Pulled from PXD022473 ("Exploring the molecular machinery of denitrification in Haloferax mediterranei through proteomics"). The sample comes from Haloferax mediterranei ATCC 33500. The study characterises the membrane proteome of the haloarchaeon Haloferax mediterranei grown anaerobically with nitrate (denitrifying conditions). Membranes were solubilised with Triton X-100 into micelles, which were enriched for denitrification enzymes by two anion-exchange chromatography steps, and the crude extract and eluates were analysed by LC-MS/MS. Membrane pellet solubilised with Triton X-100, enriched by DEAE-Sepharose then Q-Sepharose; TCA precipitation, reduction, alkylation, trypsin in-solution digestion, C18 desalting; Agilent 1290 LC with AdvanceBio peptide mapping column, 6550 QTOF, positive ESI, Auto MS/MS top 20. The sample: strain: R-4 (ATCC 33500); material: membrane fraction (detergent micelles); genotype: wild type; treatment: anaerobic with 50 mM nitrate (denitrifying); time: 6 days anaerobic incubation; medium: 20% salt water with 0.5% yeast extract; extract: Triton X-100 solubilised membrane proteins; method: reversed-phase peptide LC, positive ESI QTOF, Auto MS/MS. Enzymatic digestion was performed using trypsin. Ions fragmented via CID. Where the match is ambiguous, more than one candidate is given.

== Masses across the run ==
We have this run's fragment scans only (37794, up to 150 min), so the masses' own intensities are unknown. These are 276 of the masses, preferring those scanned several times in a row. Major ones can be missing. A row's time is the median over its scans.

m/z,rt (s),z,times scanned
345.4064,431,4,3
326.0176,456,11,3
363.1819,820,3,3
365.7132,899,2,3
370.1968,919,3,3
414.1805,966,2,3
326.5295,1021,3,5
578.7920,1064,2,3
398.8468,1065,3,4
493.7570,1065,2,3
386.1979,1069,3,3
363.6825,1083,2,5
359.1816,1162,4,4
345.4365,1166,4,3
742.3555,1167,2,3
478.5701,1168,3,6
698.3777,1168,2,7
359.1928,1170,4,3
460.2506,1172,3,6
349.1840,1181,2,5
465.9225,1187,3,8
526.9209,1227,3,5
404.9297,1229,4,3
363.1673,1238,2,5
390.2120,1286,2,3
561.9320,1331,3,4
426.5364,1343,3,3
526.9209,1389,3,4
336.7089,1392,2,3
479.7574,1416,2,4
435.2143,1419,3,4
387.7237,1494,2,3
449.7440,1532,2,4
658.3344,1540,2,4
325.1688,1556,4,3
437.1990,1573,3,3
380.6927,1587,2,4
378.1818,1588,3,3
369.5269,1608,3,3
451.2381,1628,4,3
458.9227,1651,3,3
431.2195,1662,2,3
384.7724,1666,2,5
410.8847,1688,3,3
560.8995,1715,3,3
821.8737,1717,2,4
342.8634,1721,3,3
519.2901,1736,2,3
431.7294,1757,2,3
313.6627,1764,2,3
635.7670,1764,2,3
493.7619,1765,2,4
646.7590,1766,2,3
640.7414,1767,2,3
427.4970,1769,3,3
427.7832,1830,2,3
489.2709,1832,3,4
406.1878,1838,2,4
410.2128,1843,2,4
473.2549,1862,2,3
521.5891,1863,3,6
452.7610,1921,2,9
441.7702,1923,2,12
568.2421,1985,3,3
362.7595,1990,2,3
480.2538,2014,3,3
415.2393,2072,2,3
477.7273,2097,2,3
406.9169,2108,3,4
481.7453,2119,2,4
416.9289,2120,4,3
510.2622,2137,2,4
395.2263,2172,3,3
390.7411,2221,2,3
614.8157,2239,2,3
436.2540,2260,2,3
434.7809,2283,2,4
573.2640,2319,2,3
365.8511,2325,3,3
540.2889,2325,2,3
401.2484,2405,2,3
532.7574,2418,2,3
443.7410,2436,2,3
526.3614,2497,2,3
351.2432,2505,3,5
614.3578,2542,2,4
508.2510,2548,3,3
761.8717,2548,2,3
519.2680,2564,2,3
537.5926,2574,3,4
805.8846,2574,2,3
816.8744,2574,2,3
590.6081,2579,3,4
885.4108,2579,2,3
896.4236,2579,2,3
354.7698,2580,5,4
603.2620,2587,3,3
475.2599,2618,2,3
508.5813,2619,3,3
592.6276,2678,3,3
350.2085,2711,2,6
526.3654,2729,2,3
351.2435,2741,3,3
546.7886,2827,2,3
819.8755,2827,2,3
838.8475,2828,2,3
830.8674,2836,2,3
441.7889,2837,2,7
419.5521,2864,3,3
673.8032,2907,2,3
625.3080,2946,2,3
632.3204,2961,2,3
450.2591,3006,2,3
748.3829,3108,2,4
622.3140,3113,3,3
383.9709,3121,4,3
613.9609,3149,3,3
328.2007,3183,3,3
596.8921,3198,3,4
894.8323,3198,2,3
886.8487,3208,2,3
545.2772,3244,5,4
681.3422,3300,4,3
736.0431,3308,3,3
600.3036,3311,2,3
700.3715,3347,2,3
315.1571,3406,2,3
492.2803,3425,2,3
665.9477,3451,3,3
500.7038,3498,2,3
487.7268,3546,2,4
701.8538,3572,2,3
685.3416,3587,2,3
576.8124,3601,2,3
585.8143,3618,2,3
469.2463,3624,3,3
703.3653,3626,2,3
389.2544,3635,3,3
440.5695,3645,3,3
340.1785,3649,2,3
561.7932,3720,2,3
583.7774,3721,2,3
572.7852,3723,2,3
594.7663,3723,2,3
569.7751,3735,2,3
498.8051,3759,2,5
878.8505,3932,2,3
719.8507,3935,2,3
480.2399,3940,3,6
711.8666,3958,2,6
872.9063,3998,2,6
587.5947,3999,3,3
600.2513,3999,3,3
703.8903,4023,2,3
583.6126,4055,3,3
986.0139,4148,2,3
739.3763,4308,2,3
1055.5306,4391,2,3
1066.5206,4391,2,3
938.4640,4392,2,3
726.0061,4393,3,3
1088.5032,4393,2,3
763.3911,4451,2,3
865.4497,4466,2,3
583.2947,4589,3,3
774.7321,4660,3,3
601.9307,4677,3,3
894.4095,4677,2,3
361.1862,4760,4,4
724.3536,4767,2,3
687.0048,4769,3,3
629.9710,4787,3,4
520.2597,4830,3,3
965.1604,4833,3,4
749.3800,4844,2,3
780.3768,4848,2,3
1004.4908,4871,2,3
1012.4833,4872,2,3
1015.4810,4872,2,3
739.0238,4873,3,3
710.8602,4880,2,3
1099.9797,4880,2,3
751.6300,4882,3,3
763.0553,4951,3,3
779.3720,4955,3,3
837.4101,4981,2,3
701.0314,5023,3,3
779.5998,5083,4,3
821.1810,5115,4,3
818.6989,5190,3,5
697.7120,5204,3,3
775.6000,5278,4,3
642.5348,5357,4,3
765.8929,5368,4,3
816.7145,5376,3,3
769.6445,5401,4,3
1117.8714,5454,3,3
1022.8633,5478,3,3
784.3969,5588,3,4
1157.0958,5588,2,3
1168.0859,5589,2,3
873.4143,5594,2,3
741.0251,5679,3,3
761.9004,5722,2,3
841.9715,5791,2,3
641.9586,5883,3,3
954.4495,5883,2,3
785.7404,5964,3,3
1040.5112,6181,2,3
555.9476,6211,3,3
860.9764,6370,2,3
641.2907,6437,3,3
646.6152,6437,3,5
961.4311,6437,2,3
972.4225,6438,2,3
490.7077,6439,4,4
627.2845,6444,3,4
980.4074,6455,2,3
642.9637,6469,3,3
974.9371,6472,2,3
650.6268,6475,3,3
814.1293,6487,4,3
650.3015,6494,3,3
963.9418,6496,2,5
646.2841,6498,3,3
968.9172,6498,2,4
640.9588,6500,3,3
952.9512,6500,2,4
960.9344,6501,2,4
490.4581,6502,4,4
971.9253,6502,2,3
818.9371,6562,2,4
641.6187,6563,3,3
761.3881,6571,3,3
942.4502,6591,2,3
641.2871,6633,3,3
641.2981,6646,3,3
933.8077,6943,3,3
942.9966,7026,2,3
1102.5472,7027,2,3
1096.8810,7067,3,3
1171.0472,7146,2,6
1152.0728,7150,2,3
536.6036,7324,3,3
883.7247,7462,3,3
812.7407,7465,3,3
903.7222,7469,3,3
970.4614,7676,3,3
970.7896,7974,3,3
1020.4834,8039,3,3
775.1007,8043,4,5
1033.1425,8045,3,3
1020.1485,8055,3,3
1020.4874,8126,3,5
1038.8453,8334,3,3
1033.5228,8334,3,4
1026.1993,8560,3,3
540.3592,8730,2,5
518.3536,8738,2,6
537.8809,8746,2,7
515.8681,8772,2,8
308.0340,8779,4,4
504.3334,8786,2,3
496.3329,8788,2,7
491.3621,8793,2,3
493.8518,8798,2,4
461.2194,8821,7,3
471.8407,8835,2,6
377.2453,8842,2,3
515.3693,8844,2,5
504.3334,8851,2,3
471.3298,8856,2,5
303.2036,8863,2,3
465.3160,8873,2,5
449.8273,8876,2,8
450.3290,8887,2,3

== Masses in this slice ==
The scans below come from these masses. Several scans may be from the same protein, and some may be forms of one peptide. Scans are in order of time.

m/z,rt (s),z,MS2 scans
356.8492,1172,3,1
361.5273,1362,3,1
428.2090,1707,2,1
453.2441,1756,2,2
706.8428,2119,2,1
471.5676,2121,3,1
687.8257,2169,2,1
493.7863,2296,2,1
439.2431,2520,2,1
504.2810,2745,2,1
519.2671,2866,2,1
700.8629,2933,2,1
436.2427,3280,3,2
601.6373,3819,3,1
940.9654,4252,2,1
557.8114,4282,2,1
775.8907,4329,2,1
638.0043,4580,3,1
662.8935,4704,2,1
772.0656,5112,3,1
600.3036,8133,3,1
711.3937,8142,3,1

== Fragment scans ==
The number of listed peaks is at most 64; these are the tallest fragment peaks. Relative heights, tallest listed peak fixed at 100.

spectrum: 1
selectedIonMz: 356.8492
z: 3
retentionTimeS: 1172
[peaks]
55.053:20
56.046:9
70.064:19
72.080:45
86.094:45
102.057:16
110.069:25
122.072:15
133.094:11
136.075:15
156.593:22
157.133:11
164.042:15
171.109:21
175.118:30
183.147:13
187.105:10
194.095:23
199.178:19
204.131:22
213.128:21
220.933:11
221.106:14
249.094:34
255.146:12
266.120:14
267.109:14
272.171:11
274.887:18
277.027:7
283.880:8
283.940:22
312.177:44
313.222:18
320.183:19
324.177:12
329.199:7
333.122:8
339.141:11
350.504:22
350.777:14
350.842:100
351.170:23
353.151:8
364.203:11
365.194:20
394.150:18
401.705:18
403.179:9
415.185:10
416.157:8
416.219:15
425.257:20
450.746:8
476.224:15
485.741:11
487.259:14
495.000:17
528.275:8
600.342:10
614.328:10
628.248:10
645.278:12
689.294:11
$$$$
Best hit: EHYDVIHR [fairly confident]
Source protein: Uncharacterized protein (BM92_13340, M0IQD1)
Ions assigned:
| m/z | ion |
|---|---|
| 72.08 | immonium V |
| 86.09 | immonium L/I |
| 102.06 | a1 |
| 110.07 | immonium H |
| 136.08 | immonium Y |
| 156.59 | y2 2+ |
| 175.12 | y1 |
| 249.09 | b2-H2O |
| 267.11 | b2 |
| 312.18 | y2 |
| 320.18 | y5 2+ |
| 350.84 | precursor-H2O 3+ |
| 351.17 | precursor-NH3 3+ |
| 416.16 | HYD internal |
| 425.26 | y3 |

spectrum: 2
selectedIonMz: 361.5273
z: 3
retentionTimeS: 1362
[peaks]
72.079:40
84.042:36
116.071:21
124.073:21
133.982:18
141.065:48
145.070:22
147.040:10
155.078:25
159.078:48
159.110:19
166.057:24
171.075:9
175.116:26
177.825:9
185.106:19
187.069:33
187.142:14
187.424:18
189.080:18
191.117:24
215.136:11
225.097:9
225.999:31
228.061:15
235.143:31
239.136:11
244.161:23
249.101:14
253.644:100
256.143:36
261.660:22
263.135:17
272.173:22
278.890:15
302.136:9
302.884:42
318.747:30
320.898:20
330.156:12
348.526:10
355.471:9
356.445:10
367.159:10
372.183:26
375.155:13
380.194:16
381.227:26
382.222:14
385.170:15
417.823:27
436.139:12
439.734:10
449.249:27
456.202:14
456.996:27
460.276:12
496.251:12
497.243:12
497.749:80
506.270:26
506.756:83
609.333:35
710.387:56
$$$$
Best hit: ADSVTLDPHK [doubtful]
Source protein: Aromatic-L-amino-acid decarboxylase (HFX_2597, I3R7R5), if the peptide is right
Ions assigned:
| m/z | ion |
|---|---|
| 72.08 | immonium V |
| 159.08 | a2 |
| 187.07 | b2 |
| 191.12 | y3 2+ |
| 302.14 | DSV internal |
| 381.23 | y3 |
| 439.73 | y8-H2O 2+ |
| 456.20 | b5-H2O |
| 496.25 | y4 |
| 497.75 | y9-NH3 2+ |
| 609.33 | y5 |
| 710.39 | y6 |

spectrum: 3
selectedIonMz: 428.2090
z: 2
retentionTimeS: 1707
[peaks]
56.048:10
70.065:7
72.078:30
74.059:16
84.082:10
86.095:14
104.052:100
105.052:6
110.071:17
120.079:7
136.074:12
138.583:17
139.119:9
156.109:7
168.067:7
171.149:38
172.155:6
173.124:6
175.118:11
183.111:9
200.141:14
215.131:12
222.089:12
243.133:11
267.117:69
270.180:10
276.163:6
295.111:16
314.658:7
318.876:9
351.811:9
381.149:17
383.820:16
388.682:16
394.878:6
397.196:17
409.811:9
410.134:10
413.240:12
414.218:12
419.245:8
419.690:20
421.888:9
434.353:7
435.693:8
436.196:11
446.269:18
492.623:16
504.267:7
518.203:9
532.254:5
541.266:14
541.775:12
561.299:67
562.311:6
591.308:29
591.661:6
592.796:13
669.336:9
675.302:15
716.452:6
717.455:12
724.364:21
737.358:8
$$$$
Best hit: MYDASLR [fairly confident]
Source protein: Stress response protein (usp, I3R3W1)
Ions assigned:
| m/z | ion |
|---|---|
| 86.10 | immonium L/I |
| 104.05 | immonium M |
| 136.07 | immonium Y |
| 175.12 | y1 |
| 267.12 | a2 |
| 295.11 | b2 |
| 410.13 | b3 |
| 419.69 | precursor-NH3 2+ |
| 446.27 | y4 |
| 561.30 | y5 |
| 724.36 | y6 |

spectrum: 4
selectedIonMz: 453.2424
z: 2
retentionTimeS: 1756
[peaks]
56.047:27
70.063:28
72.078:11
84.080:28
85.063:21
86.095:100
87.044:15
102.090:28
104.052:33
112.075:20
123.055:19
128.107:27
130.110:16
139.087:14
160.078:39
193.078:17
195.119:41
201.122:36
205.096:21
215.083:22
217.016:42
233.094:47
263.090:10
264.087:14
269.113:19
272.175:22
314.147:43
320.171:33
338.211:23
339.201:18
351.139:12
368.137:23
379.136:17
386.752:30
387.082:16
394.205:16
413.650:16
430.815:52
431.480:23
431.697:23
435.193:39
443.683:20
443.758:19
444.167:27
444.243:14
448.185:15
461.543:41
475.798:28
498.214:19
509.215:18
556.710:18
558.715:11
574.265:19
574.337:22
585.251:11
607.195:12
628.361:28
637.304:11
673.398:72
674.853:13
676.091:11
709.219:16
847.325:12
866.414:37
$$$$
Best hit: MTVGQTIR [leaning]
Source protein: Nickel import system ATP-binding protein NikD (BM92_06240, A0A059TRL8), if the peptide is right
Ions assigned:
| m/z | ion |
|---|---|
| 86.10 | immonium L/I |
| 104.05 | immonium M |
| 215.08 | b2-H2O |
| 233.09 | b2 |
| 314.15 | b3-H2O |
| 444.24 | precursor-H2O 2+ |
| 574.34 | y5 |
| 673.40 | y6 |

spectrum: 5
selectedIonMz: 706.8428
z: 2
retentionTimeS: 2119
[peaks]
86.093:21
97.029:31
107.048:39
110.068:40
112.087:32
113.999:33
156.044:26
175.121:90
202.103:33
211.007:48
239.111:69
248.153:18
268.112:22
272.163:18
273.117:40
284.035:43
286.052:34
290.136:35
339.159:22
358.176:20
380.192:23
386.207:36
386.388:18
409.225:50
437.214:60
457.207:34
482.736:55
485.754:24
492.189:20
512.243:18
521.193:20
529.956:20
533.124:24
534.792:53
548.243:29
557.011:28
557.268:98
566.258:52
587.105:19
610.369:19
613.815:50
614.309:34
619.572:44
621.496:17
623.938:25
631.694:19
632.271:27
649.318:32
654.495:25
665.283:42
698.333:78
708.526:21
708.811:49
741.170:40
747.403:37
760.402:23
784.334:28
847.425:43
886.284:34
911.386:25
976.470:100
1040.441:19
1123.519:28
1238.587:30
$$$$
Best hit: DALHESGNSVLDR [confident]
Source protein: Stress response protein (usp, I3R3W1)
Ions assigned:
| m/z | ion |
|---|---|
| 112.09 | immonium R-NH3 |
| 175.12 | y1 |
| 272.16 | a3 |
| 273.12 | y2-NH3 |
| 380.19 | LHE internal |
| 386.21 | y3-NH3 |
| 437.21 | b4 |
| 548.24 | b5-H2O |
| 557.27 | y10 2+ |
| 566.26 | b5 |
| 613.82 | y11 2+ |
| 649.32 | y12 2+ |
| 698.33 | precursor-NH3 2+ |
| 760.40 | y7 |
| 847.43 | y8 |
| 911.39 | b9 |
| 976.47 | y9 |
| 1123.52 | b11 |
| 1238.59 | b12 |

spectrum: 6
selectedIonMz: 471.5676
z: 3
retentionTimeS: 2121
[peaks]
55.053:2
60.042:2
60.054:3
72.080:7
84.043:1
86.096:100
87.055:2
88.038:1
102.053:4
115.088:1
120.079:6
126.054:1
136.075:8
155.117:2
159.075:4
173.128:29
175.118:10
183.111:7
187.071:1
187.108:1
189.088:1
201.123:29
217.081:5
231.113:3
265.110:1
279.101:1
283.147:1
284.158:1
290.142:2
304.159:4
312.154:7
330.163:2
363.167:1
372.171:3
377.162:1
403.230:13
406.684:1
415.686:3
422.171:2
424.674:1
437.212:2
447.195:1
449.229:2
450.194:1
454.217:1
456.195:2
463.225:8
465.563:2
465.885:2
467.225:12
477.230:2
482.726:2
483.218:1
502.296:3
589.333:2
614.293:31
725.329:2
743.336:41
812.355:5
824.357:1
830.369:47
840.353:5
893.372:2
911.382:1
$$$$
The same neutral mass as scan 5, at another charge and at about the same time. Recurring here: that scan's b4, b9 and y1.
Best hit: DALHESGNSVLDR [confident]
Source protein: Stress response protein (usp, I3R3W1)
Ions assigned:
| m/z | ion |
|---|---|
| 72.08 | immonium V |
| 84.04 | immonium E-H2O |
| 86.10 | immonium L/I |
| 87.06 | immonium N |
| 88.04 | a1 |
| 102.05 | immonium E |
| 159.08 | a2 |
| 175.12 | y1 |
| 187.07 | b2 |
| 290.14 | y2 |
| 403.23 | y3 |
| 437.21 | b4 |
| 456.20 | b9 2+ |
| 465.56 | precursor-H2O 3+ |
| 465.89 | precursor-NH3 3+ |
| 502.30 | y4 |
| 589.33 | y5 |
| 824.36 | b8 |
| 893.37 | b9-H2O |
| 911.38 | b9 |
Apparently also in the isolation window: LSEFYER/2 at m/z 472.23, with b2 201.12, y2 304.16, b3 330.16, y3 467.23, b4 477.23, y4 614.29, y5 743.34, y6 830.37

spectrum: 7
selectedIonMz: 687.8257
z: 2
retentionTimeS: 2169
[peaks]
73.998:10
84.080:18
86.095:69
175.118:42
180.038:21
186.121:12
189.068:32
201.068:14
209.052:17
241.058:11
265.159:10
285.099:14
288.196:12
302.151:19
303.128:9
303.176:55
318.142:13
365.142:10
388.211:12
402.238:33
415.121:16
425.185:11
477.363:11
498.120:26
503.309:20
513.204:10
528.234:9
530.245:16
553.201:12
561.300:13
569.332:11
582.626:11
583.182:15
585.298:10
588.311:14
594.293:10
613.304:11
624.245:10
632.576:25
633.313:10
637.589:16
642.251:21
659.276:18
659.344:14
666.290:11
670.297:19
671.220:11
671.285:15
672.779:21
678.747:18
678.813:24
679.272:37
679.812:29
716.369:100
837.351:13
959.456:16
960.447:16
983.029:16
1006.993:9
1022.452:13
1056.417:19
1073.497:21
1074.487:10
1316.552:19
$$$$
Best hit: MGLNNEGADAVGAR [confident]
Source protein: Dihydroorotate dehydrogenase (quinone) (pyrD, I3R8P0)
Ions assigned:
| m/z | ion |
|---|---|
| 86.10 | immonium L/I |
| 175.12 | y1 |
| 189.07 | b2 |
| 302.15 | b3 |
| 303.18 | y3 |
| 402.24 | y4 |
| 513.20 | b5-NH3 |
| 530.25 | b5 |
| 588.31 | y6 |
| 613.30 | y13-H2O 2+ |
| 642.25 | b6-NH3 |
| 659.28 | b6 |
| 659.34 | y7 |
| 678.81 | precursor-H2O 2+ |
| 716.37 | y8 |
| 959.46 | y10 |
| 1073.50 | y11 |

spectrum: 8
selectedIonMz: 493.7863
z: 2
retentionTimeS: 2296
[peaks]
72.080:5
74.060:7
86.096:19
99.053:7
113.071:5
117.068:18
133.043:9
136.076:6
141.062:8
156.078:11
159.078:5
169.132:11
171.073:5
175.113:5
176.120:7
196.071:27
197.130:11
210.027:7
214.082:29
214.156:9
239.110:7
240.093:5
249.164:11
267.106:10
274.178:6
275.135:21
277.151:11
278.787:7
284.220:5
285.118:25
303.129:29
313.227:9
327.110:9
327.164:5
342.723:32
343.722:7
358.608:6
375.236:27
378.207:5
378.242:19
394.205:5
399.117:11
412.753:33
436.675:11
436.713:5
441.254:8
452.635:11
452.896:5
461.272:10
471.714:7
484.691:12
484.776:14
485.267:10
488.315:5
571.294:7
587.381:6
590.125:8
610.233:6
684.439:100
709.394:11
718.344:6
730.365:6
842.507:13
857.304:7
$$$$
Best hit: GSSAPVLTVR [confident]
Source protein: Stress response protein (usp, I3R3W1)
Ions assigned:
| m/z | ion |
|---|---|
| 72.08 | immonium V |
| 74.06 | immonium T |
| 86.10 | immonium L/I |
| 117.07 | a2 |
| 159.08 | SA internal |
| 169.13 | PV-CO internal |
| 197.13 | PV internal |
| 214.08 | b3-H2O |
| 275.14 | a4 |
| 285.12 | b4-H2O |
| 303.13 | b4 |
| 342.72 | y6 2+ |
| 375.24 | y3 |
| 378.24 | y7 2+ |
| 412.75 | y8-H2O 2+ |
| 484.78 | precursor-H2O 2+ |
| 485.27 | precursor-NH3 2+ |
| 488.32 | y4 |
| 587.38 | y5 |
| 684.44 | y6 |
| 842.51 | y8 |

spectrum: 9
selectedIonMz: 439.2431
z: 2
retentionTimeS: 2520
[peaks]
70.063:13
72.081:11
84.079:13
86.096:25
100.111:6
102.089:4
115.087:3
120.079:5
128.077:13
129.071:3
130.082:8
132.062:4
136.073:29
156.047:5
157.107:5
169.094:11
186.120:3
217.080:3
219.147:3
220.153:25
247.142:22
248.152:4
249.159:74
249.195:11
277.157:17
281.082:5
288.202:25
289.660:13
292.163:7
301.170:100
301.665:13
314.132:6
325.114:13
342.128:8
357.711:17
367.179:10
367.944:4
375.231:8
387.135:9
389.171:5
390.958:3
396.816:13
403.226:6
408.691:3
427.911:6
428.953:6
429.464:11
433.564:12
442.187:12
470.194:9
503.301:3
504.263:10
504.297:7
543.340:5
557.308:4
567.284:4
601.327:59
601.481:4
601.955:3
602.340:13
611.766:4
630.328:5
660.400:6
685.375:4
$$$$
Best hit: none found

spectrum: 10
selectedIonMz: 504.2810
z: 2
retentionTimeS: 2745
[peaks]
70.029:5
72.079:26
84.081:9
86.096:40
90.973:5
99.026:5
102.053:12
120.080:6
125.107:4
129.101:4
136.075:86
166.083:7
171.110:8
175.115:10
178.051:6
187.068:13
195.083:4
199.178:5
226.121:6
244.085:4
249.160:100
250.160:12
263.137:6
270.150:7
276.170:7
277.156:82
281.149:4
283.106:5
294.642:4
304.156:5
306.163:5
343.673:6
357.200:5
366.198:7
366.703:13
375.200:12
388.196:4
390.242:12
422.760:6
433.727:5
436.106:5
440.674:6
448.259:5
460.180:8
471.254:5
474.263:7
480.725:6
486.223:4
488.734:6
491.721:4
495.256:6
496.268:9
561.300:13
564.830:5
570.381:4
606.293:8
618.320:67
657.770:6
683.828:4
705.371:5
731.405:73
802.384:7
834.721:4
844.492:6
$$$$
Best hit: YLIGSVAER [confident]
Source protein: Stress response protein (usp, I3R3W1)
Ions assigned:
| m/z | ion |
|---|---|
| 72.08 | immonium V |
| 86.10 | immonium L/I |
| 136.08 | immonium Y |
| 249.16 | a2 |
| 277.16 | b2 |
| 281.15 | y5 2+ |
| 357.20 | y7-H2O 2+ |
| 375.20 | y3 |
| 390.24 | b3 |
| 474.26 | y4 |
| 561.30 | y5 |
| 618.32 | y6 |
| 731.41 | y7 |
| 844.49 | y8 |

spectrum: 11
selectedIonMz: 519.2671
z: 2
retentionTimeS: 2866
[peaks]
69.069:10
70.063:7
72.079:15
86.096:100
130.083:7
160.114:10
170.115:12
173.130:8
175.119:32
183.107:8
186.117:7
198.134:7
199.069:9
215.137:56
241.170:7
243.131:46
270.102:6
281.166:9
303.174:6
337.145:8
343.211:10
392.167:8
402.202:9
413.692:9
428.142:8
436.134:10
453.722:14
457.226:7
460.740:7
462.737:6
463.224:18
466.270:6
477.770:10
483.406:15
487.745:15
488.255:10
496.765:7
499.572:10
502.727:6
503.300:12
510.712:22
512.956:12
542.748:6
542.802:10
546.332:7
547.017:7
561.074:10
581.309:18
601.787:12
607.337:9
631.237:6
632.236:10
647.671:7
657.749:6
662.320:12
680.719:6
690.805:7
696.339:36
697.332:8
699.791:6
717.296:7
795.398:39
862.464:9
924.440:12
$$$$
Best hit: LEYDTIQR [tentative]
Source protein: Tetratricopeptide repeat protein (HFX_6065, I3RAD2), if the peptide is right
Ions assigned:
| m/z | ion |
|---|---|
| 86.10 | immonium L/I |
| 175.12 | y1 |
| 215.14 | a2 |
| 243.13 | b2 |
| 303.17 | y2 |
| 453.72 | y7-H2O 2+ |
| 795.40 | y6 |
| 924.44 | y7 |

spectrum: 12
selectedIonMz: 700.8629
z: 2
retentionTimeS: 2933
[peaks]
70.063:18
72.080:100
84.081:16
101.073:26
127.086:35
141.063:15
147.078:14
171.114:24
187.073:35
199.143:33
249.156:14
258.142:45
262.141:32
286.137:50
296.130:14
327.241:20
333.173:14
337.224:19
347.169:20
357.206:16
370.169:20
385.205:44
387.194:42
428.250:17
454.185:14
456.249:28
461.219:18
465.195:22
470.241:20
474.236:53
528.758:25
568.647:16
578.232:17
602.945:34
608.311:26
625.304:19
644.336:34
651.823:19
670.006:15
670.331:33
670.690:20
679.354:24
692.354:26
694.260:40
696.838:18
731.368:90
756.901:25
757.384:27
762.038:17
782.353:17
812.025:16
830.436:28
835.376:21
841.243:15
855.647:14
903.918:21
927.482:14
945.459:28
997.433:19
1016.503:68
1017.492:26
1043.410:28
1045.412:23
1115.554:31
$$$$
Best hit: GEVVADVSGISPDR [fairly confident]
Source protein: Nickel import system ATP-binding protein NikD (BM92_06240, A0A059TRL8)
Ions assigned:
| m/z | ion |
|---|---|
| 70.06 | immonium P |
| 72.08 | immonium V |
| 171.11 | VA internal |
| 187.07 | b2 |
| 199.14 | VV internal |
| 258.14 | a3 |
| 286.14 | b3 |
| 370.17 | y3-NH3 |
| 385.21 | b4 |
| 387.19 | y3 |
| 428.25 | a5 |
| 456.25 | b5 |
| 474.24 | y4 |
| 644.34 | y6 |
| 670.33 | b7 |
| 692.35 | precursor-NH3 2+ |
| 731.37 | y7 |
| 757.38 | b8 |
| 830.44 | y8 |
| 927.48 | b10 |
| 945.46 | y9 |
| 1016.50 | y10 |
| 1115.55 | y11 |

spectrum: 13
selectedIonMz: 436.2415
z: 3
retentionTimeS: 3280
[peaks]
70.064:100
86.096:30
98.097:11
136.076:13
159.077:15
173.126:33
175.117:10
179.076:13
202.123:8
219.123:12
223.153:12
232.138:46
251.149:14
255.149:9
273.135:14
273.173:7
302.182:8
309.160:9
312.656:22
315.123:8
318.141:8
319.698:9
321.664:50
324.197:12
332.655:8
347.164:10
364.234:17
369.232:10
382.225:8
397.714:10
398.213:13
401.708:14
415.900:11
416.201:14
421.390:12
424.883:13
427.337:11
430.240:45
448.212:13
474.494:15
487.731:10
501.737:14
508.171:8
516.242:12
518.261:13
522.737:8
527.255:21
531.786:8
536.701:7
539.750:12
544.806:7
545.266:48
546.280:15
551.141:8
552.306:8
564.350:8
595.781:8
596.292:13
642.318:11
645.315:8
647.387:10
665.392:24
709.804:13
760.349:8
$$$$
Best hit: SLLHLTPPTDGR [confident]
Source protein: Nickel import system ATP-binding protein NikD (BM92_06240, A0A059TRL8)
Ions assigned:
| m/z | ion |
|---|---|
| 70.06 | immonium P |
| 86.10 | immonium L/I |
| 173.13 | a2 |
| 175.12 | y1 |
| 223.15 | LH-CO internal |
| 232.14 | y2 |
| 251.15 | LH internal |
| 273.14 | y5 2+ |
| 312.66 | y6-H2O 2+ |
| 321.66 | y6 2+ |
| 324.20 | b6-H2O 2+ |
| 347.16 | y3 |
| 364.23 | LLH internal |
| 430.24 | precursor-H2O 3+ |
| 448.21 | y4 |
| 527.26 | y5-H2O |
| 545.27 | y5 |
| 564.35 | b5 |
| 642.32 | y6 |
| 647.39 | b6-H2O |
| 665.39 | b6 |

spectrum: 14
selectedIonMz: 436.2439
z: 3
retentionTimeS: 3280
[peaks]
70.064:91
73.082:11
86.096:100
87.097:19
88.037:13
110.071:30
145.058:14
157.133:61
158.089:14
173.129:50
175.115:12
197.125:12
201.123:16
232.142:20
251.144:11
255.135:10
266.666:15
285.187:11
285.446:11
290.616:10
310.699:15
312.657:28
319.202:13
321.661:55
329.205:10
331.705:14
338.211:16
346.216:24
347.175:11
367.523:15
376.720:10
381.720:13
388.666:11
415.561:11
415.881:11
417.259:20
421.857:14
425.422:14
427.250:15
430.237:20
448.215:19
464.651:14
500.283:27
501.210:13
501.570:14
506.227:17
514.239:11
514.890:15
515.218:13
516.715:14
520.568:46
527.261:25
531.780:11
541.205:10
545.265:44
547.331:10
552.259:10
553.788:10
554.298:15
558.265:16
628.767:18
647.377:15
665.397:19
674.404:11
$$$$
Same precursor as scan 13 and at about the same time. Shared peaks include scan 13's b6, y2, y4, y5 and y6 2+.
Best hit: SLLHLTPPTDGR [fairly confident]
Source protein: Nickel import system ATP-binding protein NikD (BM92_06240, A0A059TRL8)
Ions assigned:
| m/z | ion |
|---|---|
| 70.06 | immonium P |
| 86.10 | immonium L/I |
| 110.07 | immonium H |
| 158.09 | y1-NH3 |
| 173.13 | a2 |
| 201.12 | b2 |
| 232.14 | y2 |
| 312.66 | y6-H2O 2+ |
| 321.66 | y6 2+ |
| 430.24 | precursor-H2O 3+ |
| 448.22 | y4 |
| 527.26 | y5-H2O |
| 545.27 | y5 |
| 647.38 | b6-H2O |
| 665.40 | b6 |

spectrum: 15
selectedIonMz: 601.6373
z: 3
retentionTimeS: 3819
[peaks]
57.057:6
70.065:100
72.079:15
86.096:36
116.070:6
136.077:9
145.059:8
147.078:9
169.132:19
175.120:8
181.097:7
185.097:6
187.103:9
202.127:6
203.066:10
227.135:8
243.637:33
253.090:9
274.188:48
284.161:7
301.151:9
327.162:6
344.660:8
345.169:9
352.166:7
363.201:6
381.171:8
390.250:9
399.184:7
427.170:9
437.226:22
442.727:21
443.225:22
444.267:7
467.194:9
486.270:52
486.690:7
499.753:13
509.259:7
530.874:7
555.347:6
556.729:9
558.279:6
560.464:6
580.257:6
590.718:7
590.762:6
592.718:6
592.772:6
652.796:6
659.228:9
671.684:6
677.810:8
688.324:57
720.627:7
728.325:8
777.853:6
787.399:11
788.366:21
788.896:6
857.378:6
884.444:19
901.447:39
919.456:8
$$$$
Best hit: EPLDVHDLPVSDPDVR [confident]
Source protein: Nickel import system ATP-binding protein NikD (BM92_06240, A0A059TRL8)
Ions assigned:
| m/z | ion |
|---|---|
| 70.07 | immonium P |
| 72.08 | immonium V |
| 86.10 | immonium L/I |
| 175.12 | y1 |
| 203.07 | SD internal |
| 243.64 | y4 2+ |
| 274.19 | y2 |
| 284.16 | PVS internal |
| 301.15 | y5 2+ |
| 344.66 | y6 2+ |
| 442.73 | y8 2+ |
| 443.23 | y8 2+ isotope |
| 486.27 | y4 |
| 499.75 | b9-H2O 2+ |
| 688.32 | y6 |
| 787.40 | y7 |
| 788.37 | b7-H2O |
| 788.90 | y14 2+ |
| 884.44 | y8 |
| 901.45 | b8-H2O |
| 919.46 | b8 |

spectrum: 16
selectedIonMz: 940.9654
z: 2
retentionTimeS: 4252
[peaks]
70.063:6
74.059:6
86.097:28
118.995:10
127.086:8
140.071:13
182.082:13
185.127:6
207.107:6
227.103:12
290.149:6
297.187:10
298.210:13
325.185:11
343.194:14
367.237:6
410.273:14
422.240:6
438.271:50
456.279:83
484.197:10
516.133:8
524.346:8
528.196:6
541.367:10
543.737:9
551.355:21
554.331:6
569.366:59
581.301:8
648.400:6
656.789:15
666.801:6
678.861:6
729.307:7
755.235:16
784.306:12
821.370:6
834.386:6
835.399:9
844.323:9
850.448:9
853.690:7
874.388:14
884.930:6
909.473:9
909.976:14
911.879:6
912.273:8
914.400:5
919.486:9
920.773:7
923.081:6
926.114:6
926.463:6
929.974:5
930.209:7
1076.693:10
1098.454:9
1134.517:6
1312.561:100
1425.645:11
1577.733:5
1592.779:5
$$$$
Best hit: ALLSAIPEPDPAAETDDR [fairly confident]
Source protein: Nickel import system ATP-binding protein NikD (BM92_06240, A0A059TRL8)
Ions assigned:
| m/z | ion |
|---|---|
| 70.06 | immonium P |
| 74.06 | immonium T |
| 86.10 | immonium L/I |
| 185.13 | b2 |
| 227.10 | PE internal |
| 290.15 | y2 |
| 298.21 | b3 |
| 367.24 | b4-H2O |
| 438.27 | b5-H2O |
| 456.28 | b5 |
| 541.37 | a6 |
| 543.74 | y10 2+ |
| 551.36 | b6-H2O |
| 569.37 | b6 |
| 648.40 | b7-H2O |
| 656.79 | y12 2+ |
| 874.39 | y8 |
| 1312.56 | y12 |
| 1425.65 | y13 |

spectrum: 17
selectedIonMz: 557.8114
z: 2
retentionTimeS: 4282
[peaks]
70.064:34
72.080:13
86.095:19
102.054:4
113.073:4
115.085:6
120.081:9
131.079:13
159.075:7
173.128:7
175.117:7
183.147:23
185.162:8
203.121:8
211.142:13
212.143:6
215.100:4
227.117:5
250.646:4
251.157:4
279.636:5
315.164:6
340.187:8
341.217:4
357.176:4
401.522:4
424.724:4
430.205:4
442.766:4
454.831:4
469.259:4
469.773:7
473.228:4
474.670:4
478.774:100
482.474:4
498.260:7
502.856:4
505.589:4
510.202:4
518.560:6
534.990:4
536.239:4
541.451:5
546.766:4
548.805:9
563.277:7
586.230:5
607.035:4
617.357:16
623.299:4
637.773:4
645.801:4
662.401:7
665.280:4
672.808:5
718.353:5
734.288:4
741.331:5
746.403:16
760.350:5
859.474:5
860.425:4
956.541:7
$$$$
Best hit: GTPIESLLER [confident]
Source protein: Dihydroorotate dehydrogenase (quinone) (pyrD, I3R8P0)
Ions assigned:
| m/z | ion |
|---|---|
| 70.06 | immonium P |
| 86.10 | immonium L/I |
| 102.05 | immonium E |
| 131.08 | a2 |
| 159.08 | b2 |
| 175.12 | y1 |
| 183.15 | PI-CO internal |
| 211.14 | PI internal |
| 340.19 | PIE internal |
| 469.77 | y8-H2O 2+ |
| 478.77 | y8 2+ |
| 498.26 | b5 |
| 548.81 | precursor-H2O 2+ |
| 617.36 | y5 |
| 746.40 | y6 |
| 859.47 | y7 |
| 956.54 | y8 |

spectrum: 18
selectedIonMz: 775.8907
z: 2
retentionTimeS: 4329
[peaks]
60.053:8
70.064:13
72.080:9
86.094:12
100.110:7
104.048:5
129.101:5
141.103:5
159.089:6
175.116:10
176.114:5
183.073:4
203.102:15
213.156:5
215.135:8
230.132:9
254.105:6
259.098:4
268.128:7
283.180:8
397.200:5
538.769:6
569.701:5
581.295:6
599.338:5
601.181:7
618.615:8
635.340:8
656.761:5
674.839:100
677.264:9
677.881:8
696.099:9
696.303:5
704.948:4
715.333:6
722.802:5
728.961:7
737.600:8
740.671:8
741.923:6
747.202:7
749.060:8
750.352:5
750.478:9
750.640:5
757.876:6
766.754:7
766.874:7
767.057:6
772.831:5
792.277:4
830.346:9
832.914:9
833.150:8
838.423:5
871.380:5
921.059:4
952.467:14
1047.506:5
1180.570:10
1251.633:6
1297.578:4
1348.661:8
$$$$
Best hit: TTPADIDTTFEALR [fairly confident]
Source protein: Aromatic-L-amino-acid decarboxylase (HFX_2597, I3R7R5)
Ions assigned:
| m/z | ion |
|---|---|
| 70.06 | immonium P |
| 86.09 | immonium L/I |
| 175.12 | y1 |
| 203.10 | b2 |
| 581.30 | b6-H2O |
| 635.34 | y5 |
| 674.84 | y12 2+ |
| 696.30 | b7-H2O |
| 766.87 | precursor-H2O 2+ |
| 952.47 | y8 |
| 1180.57 | y10 |
| 1251.63 | y11 |
| 1348.66 | y12 |

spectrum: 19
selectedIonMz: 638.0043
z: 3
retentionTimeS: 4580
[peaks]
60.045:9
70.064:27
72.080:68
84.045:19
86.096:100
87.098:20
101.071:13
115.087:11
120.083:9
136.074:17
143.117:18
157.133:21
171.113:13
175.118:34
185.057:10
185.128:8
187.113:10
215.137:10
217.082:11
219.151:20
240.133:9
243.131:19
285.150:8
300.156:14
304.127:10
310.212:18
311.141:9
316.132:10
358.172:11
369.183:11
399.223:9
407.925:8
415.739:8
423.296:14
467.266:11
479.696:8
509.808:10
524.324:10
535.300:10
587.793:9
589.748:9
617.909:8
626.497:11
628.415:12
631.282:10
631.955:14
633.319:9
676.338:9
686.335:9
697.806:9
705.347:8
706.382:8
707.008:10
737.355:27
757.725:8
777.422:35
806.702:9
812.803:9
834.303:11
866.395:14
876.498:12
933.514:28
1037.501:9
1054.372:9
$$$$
Best hit: VHQLLDAVGLEVGQYDR [fairly confident]
Source protein: Nickel import system ATP-binding protein NikD (BM92_06240, A0A059TRL8)
Ions assigned:
| m/z | ion |
|---|---|
| 72.08 | immonium V |
| 84.05 | immonium E-H2O |
| 86.10 | immonium L/I |
| 87.10 | immonium L/I isotope |
| 101.07 | immonium Q |
| 136.07 | immonium Y |
| 175.12 | y1 |
| 300.16 | LDA internal |
| 311.14 | y5-NH3 2+ |
| 369.18 | y6 2+ |
| 399.22 | LDAV internal |
| 467.27 | b9 2+ |
| 706.38 | b6 |
| 737.36 | y6 |
| 777.42 | b7 |
| 866.40 | y7 |
| 876.50 | b8 |
| 933.51 | b9 |

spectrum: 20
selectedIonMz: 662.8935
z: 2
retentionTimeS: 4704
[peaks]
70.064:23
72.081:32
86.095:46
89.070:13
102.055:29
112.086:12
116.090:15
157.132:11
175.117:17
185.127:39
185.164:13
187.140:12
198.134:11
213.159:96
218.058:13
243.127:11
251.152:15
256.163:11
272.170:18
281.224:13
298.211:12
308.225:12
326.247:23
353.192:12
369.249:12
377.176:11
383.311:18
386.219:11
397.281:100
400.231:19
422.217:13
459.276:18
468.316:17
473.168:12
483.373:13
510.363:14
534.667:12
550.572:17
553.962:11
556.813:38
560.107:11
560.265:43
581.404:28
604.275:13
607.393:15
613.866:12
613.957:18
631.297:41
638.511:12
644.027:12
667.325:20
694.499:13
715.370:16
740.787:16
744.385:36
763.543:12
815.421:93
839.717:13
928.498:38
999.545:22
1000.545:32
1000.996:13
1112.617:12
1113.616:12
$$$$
Best hit: VLIAIALAC(+57.02)QPR [confident]
Source protein: Nickel import system ATP-binding protein NikD (BM92_06240, A0A059TRL8)
Ions assigned:
| m/z | ion |
|---|---|
| 70.06 | immonium P |
| 72.08 | immonium V |
| 86.10 | immonium L/I |
| 112.09 | immonium R-NH3 |
| 157.13 | IA-CO internal |
| 175.12 | y1 |
| 185.13 | IA internal |
| 185.16 | a2 |
| 213.16 | b2 |
| 272.17 | y2 |
| 298.21 | LIA internal |
| 326.25 | b3 |
| 369.25 | IAIA internal |
| 397.28 | b4 |
| 400.23 | y3 |
| 510.36 | b5 |
| 556.81 | y10 2+ |
| 560.27 | y4 |
| 581.40 | b6 |
| 631.30 | y5 |
| 694.50 | b7 |
| 744.39 | y6 |
| 815.42 | y7 |
| 928.50 | y8 |
| 999.55 | y9 |
| 1112.62 | y10 |
| 1113.62 | y10 isotope |

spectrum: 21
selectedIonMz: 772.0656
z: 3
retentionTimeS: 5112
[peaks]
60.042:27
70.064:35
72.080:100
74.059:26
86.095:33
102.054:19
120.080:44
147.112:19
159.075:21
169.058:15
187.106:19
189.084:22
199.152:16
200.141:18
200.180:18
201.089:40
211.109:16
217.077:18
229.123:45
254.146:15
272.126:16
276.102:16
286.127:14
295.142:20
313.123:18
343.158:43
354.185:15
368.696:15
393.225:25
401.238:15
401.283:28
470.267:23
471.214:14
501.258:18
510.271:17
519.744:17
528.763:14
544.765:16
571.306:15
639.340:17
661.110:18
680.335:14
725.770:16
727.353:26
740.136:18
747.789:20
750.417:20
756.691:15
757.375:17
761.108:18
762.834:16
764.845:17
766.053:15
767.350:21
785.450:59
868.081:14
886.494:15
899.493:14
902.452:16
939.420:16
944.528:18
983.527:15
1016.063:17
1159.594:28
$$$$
Best hit: AEAAGVEVETVVSEGTPASEILR [fairly confident]
Source protein: Stress response protein (usp, I3R3W1)
Ions assigned:
| m/z | ion |
|---|---|
| 70.06 | immonium P |
| 72.08 | immonium V |
| 74.06 | immonium T |
| 86.10 | immonium L/I |
| 102.05 | immonium E |
| 201.09 | b2 |
| 272.13 | b3 |
| 343.16 | b4 |
| 393.23 | y7 2+ |
| 401.28 | y3 |
| 571.31 | y11-H2O 2+ |
| 727.35 | b8 |
| 766.05 | precursor-H2O 3+ |
| 785.45 | y7 |
| 886.49 | y8 |
| 939.42 | b10-H2O |
| 1159.59 | y11 |

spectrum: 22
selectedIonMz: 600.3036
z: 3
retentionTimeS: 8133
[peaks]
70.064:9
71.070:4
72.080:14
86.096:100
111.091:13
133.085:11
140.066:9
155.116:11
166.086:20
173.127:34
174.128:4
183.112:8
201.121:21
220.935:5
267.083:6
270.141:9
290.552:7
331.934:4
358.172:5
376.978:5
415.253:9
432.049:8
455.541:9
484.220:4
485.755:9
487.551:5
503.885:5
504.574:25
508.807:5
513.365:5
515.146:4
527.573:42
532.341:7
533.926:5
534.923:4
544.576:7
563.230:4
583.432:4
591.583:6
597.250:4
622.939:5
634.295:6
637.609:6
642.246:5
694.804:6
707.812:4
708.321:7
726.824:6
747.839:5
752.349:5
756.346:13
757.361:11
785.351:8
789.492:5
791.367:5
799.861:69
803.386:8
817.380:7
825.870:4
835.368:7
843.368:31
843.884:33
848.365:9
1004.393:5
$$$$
Best hit: unidentified

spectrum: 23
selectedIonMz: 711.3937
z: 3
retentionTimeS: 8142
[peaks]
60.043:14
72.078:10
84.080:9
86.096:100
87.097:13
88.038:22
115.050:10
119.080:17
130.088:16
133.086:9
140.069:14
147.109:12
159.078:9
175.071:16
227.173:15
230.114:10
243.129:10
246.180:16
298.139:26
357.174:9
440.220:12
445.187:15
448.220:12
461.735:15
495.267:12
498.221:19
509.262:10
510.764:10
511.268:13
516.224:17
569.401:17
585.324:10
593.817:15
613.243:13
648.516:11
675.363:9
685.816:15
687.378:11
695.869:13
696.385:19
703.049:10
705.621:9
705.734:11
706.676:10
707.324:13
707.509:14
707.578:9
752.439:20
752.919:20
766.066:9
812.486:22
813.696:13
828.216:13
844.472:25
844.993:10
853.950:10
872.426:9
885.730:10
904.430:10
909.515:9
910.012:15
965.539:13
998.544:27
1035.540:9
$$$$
Best hit: DSLEAILGTLVDAGADPLLVK + a sodium ion in place of a proton (+21.982 Da) (site open) [tentative]
Source protein: Dihydroorotate dehydrogenase (quinone) (pyrD, I3R8P0), if the peptide is right
Ions assigned:
| m/z | ion |
|---|---|
| 60.04 | immonium S |
| 72.08 | immonium V |
| 84.08 | immonium K-NH3 |
| 86.10 | immonium L/I |
| 88.04 | a1 |
| 130.09 | y1-NH3 |
| 147.11 | y1 |
| 175.07 | a2 |
| 246.18 | y2 |
| 298.14 | b3-H2O |
| 445.19 | b4 |
| 498.22 | b5-H2O |
| 510.76 | y10 2+ |
| 511.27 | y10 2+ isotope |
| 516.22 | b5 |
| 569.40 | y5 |
| 695.87 | y14 2+ |
| 812.49 | y8 |
| 844.47 | y17 2+ |
| 965.54 | y19 2+ |

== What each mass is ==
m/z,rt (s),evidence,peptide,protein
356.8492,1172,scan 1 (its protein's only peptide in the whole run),EHYDVIHR,Uncharacterized protein (M0IQD1) (rests on one peptide)
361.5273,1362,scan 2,ADSVTLDPHK (only a guess),"Aromatic-L-amino-acid decarboxylase (I3R7R5), if the peptide is right"
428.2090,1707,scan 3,MYDASLR,usp
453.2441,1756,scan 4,MTVGQTIR (uncertain),"Nickel import system ATP-binding protein NikD (A0A059TRL8), if the peptide is right"
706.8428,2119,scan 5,DALHESGNSVLDR,usp
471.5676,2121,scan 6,DALHESGNSVLDR,usp
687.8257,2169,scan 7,MGLNNEGADAVGAR,pyrD
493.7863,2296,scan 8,GSSAPVLTVR,usp
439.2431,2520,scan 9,unlabelled,-
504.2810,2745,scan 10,YLIGSVAER,usp
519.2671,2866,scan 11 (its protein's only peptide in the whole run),LEYDTIQR (only a guess),"Tetratricopeptide repeat protein (I3RAD2), if the peptide is right (rests on one peptide)"
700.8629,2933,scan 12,GEVVADVSGISPDR,Nickel import system ATP-binding protein NikD (A0A059TRL8)
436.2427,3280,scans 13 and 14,SLLHLTPPTDGR,Nickel import system ATP-binding protein NikD (A0A059TRL8)
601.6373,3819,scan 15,EPLDVHDLPVSDPDVR,Nickel import system ATP-binding protein NikD (A0A059TRL8)
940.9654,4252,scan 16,ALLSAIPEPDPAAETDDR,Nickel import system ATP-binding protein NikD (A0A059TRL8)
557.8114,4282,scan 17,GTPIESLLER,pyrD
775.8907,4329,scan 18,TTPADIDTTFEALR,Aromatic-L-amino-acid decarboxylase (I3R7R5)
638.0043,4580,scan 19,VHQLLDAVGLEVGQYDR,Nickel import system ATP-binding protein NikD (A0A059TRL8)
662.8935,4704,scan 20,VLIAIALAC(+57.02)QPR,Nickel import system ATP-binding protein NikD (A0A059TRL8)
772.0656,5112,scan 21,AEAAGVEVETVVSEGTPASEILR,usp
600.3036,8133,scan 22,unlabelled,-
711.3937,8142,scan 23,"DSLEAILGTLVDAGADPLLVK and a sodium ion in place of a proton (+21.982 Da), position not fixed by the fragments (only a guess)","pyrD, if the peptide is right"

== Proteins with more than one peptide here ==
- Scans 3, 5, 6, 8, 10 and 21: 5 peptides of Stress response protein (usp, I3R3W1). These scans cover residues 28-34, 58-70, 75-97, 120-128 and 132-141 of its 145 residues.
- Scans 7 and 17: 2 peptides of Dihydroorotate dehydrogenase (quinone) (pyrD, I3R8P0). These scans cover residues 38-47 and 124-137 of its 357 residues. Scan 23 may belong here too.
- Scans 12, 13, 14, 15, 16, 19 and 20: 6 peptides of Nickel import system ATP-binding protein NikD (BM92_06240, A0A059TRL8). These scans cover residues 205-216, 447-458, 504-533, 608-624 and 727-744 of its 899 residues. Scan 4 may belong here too.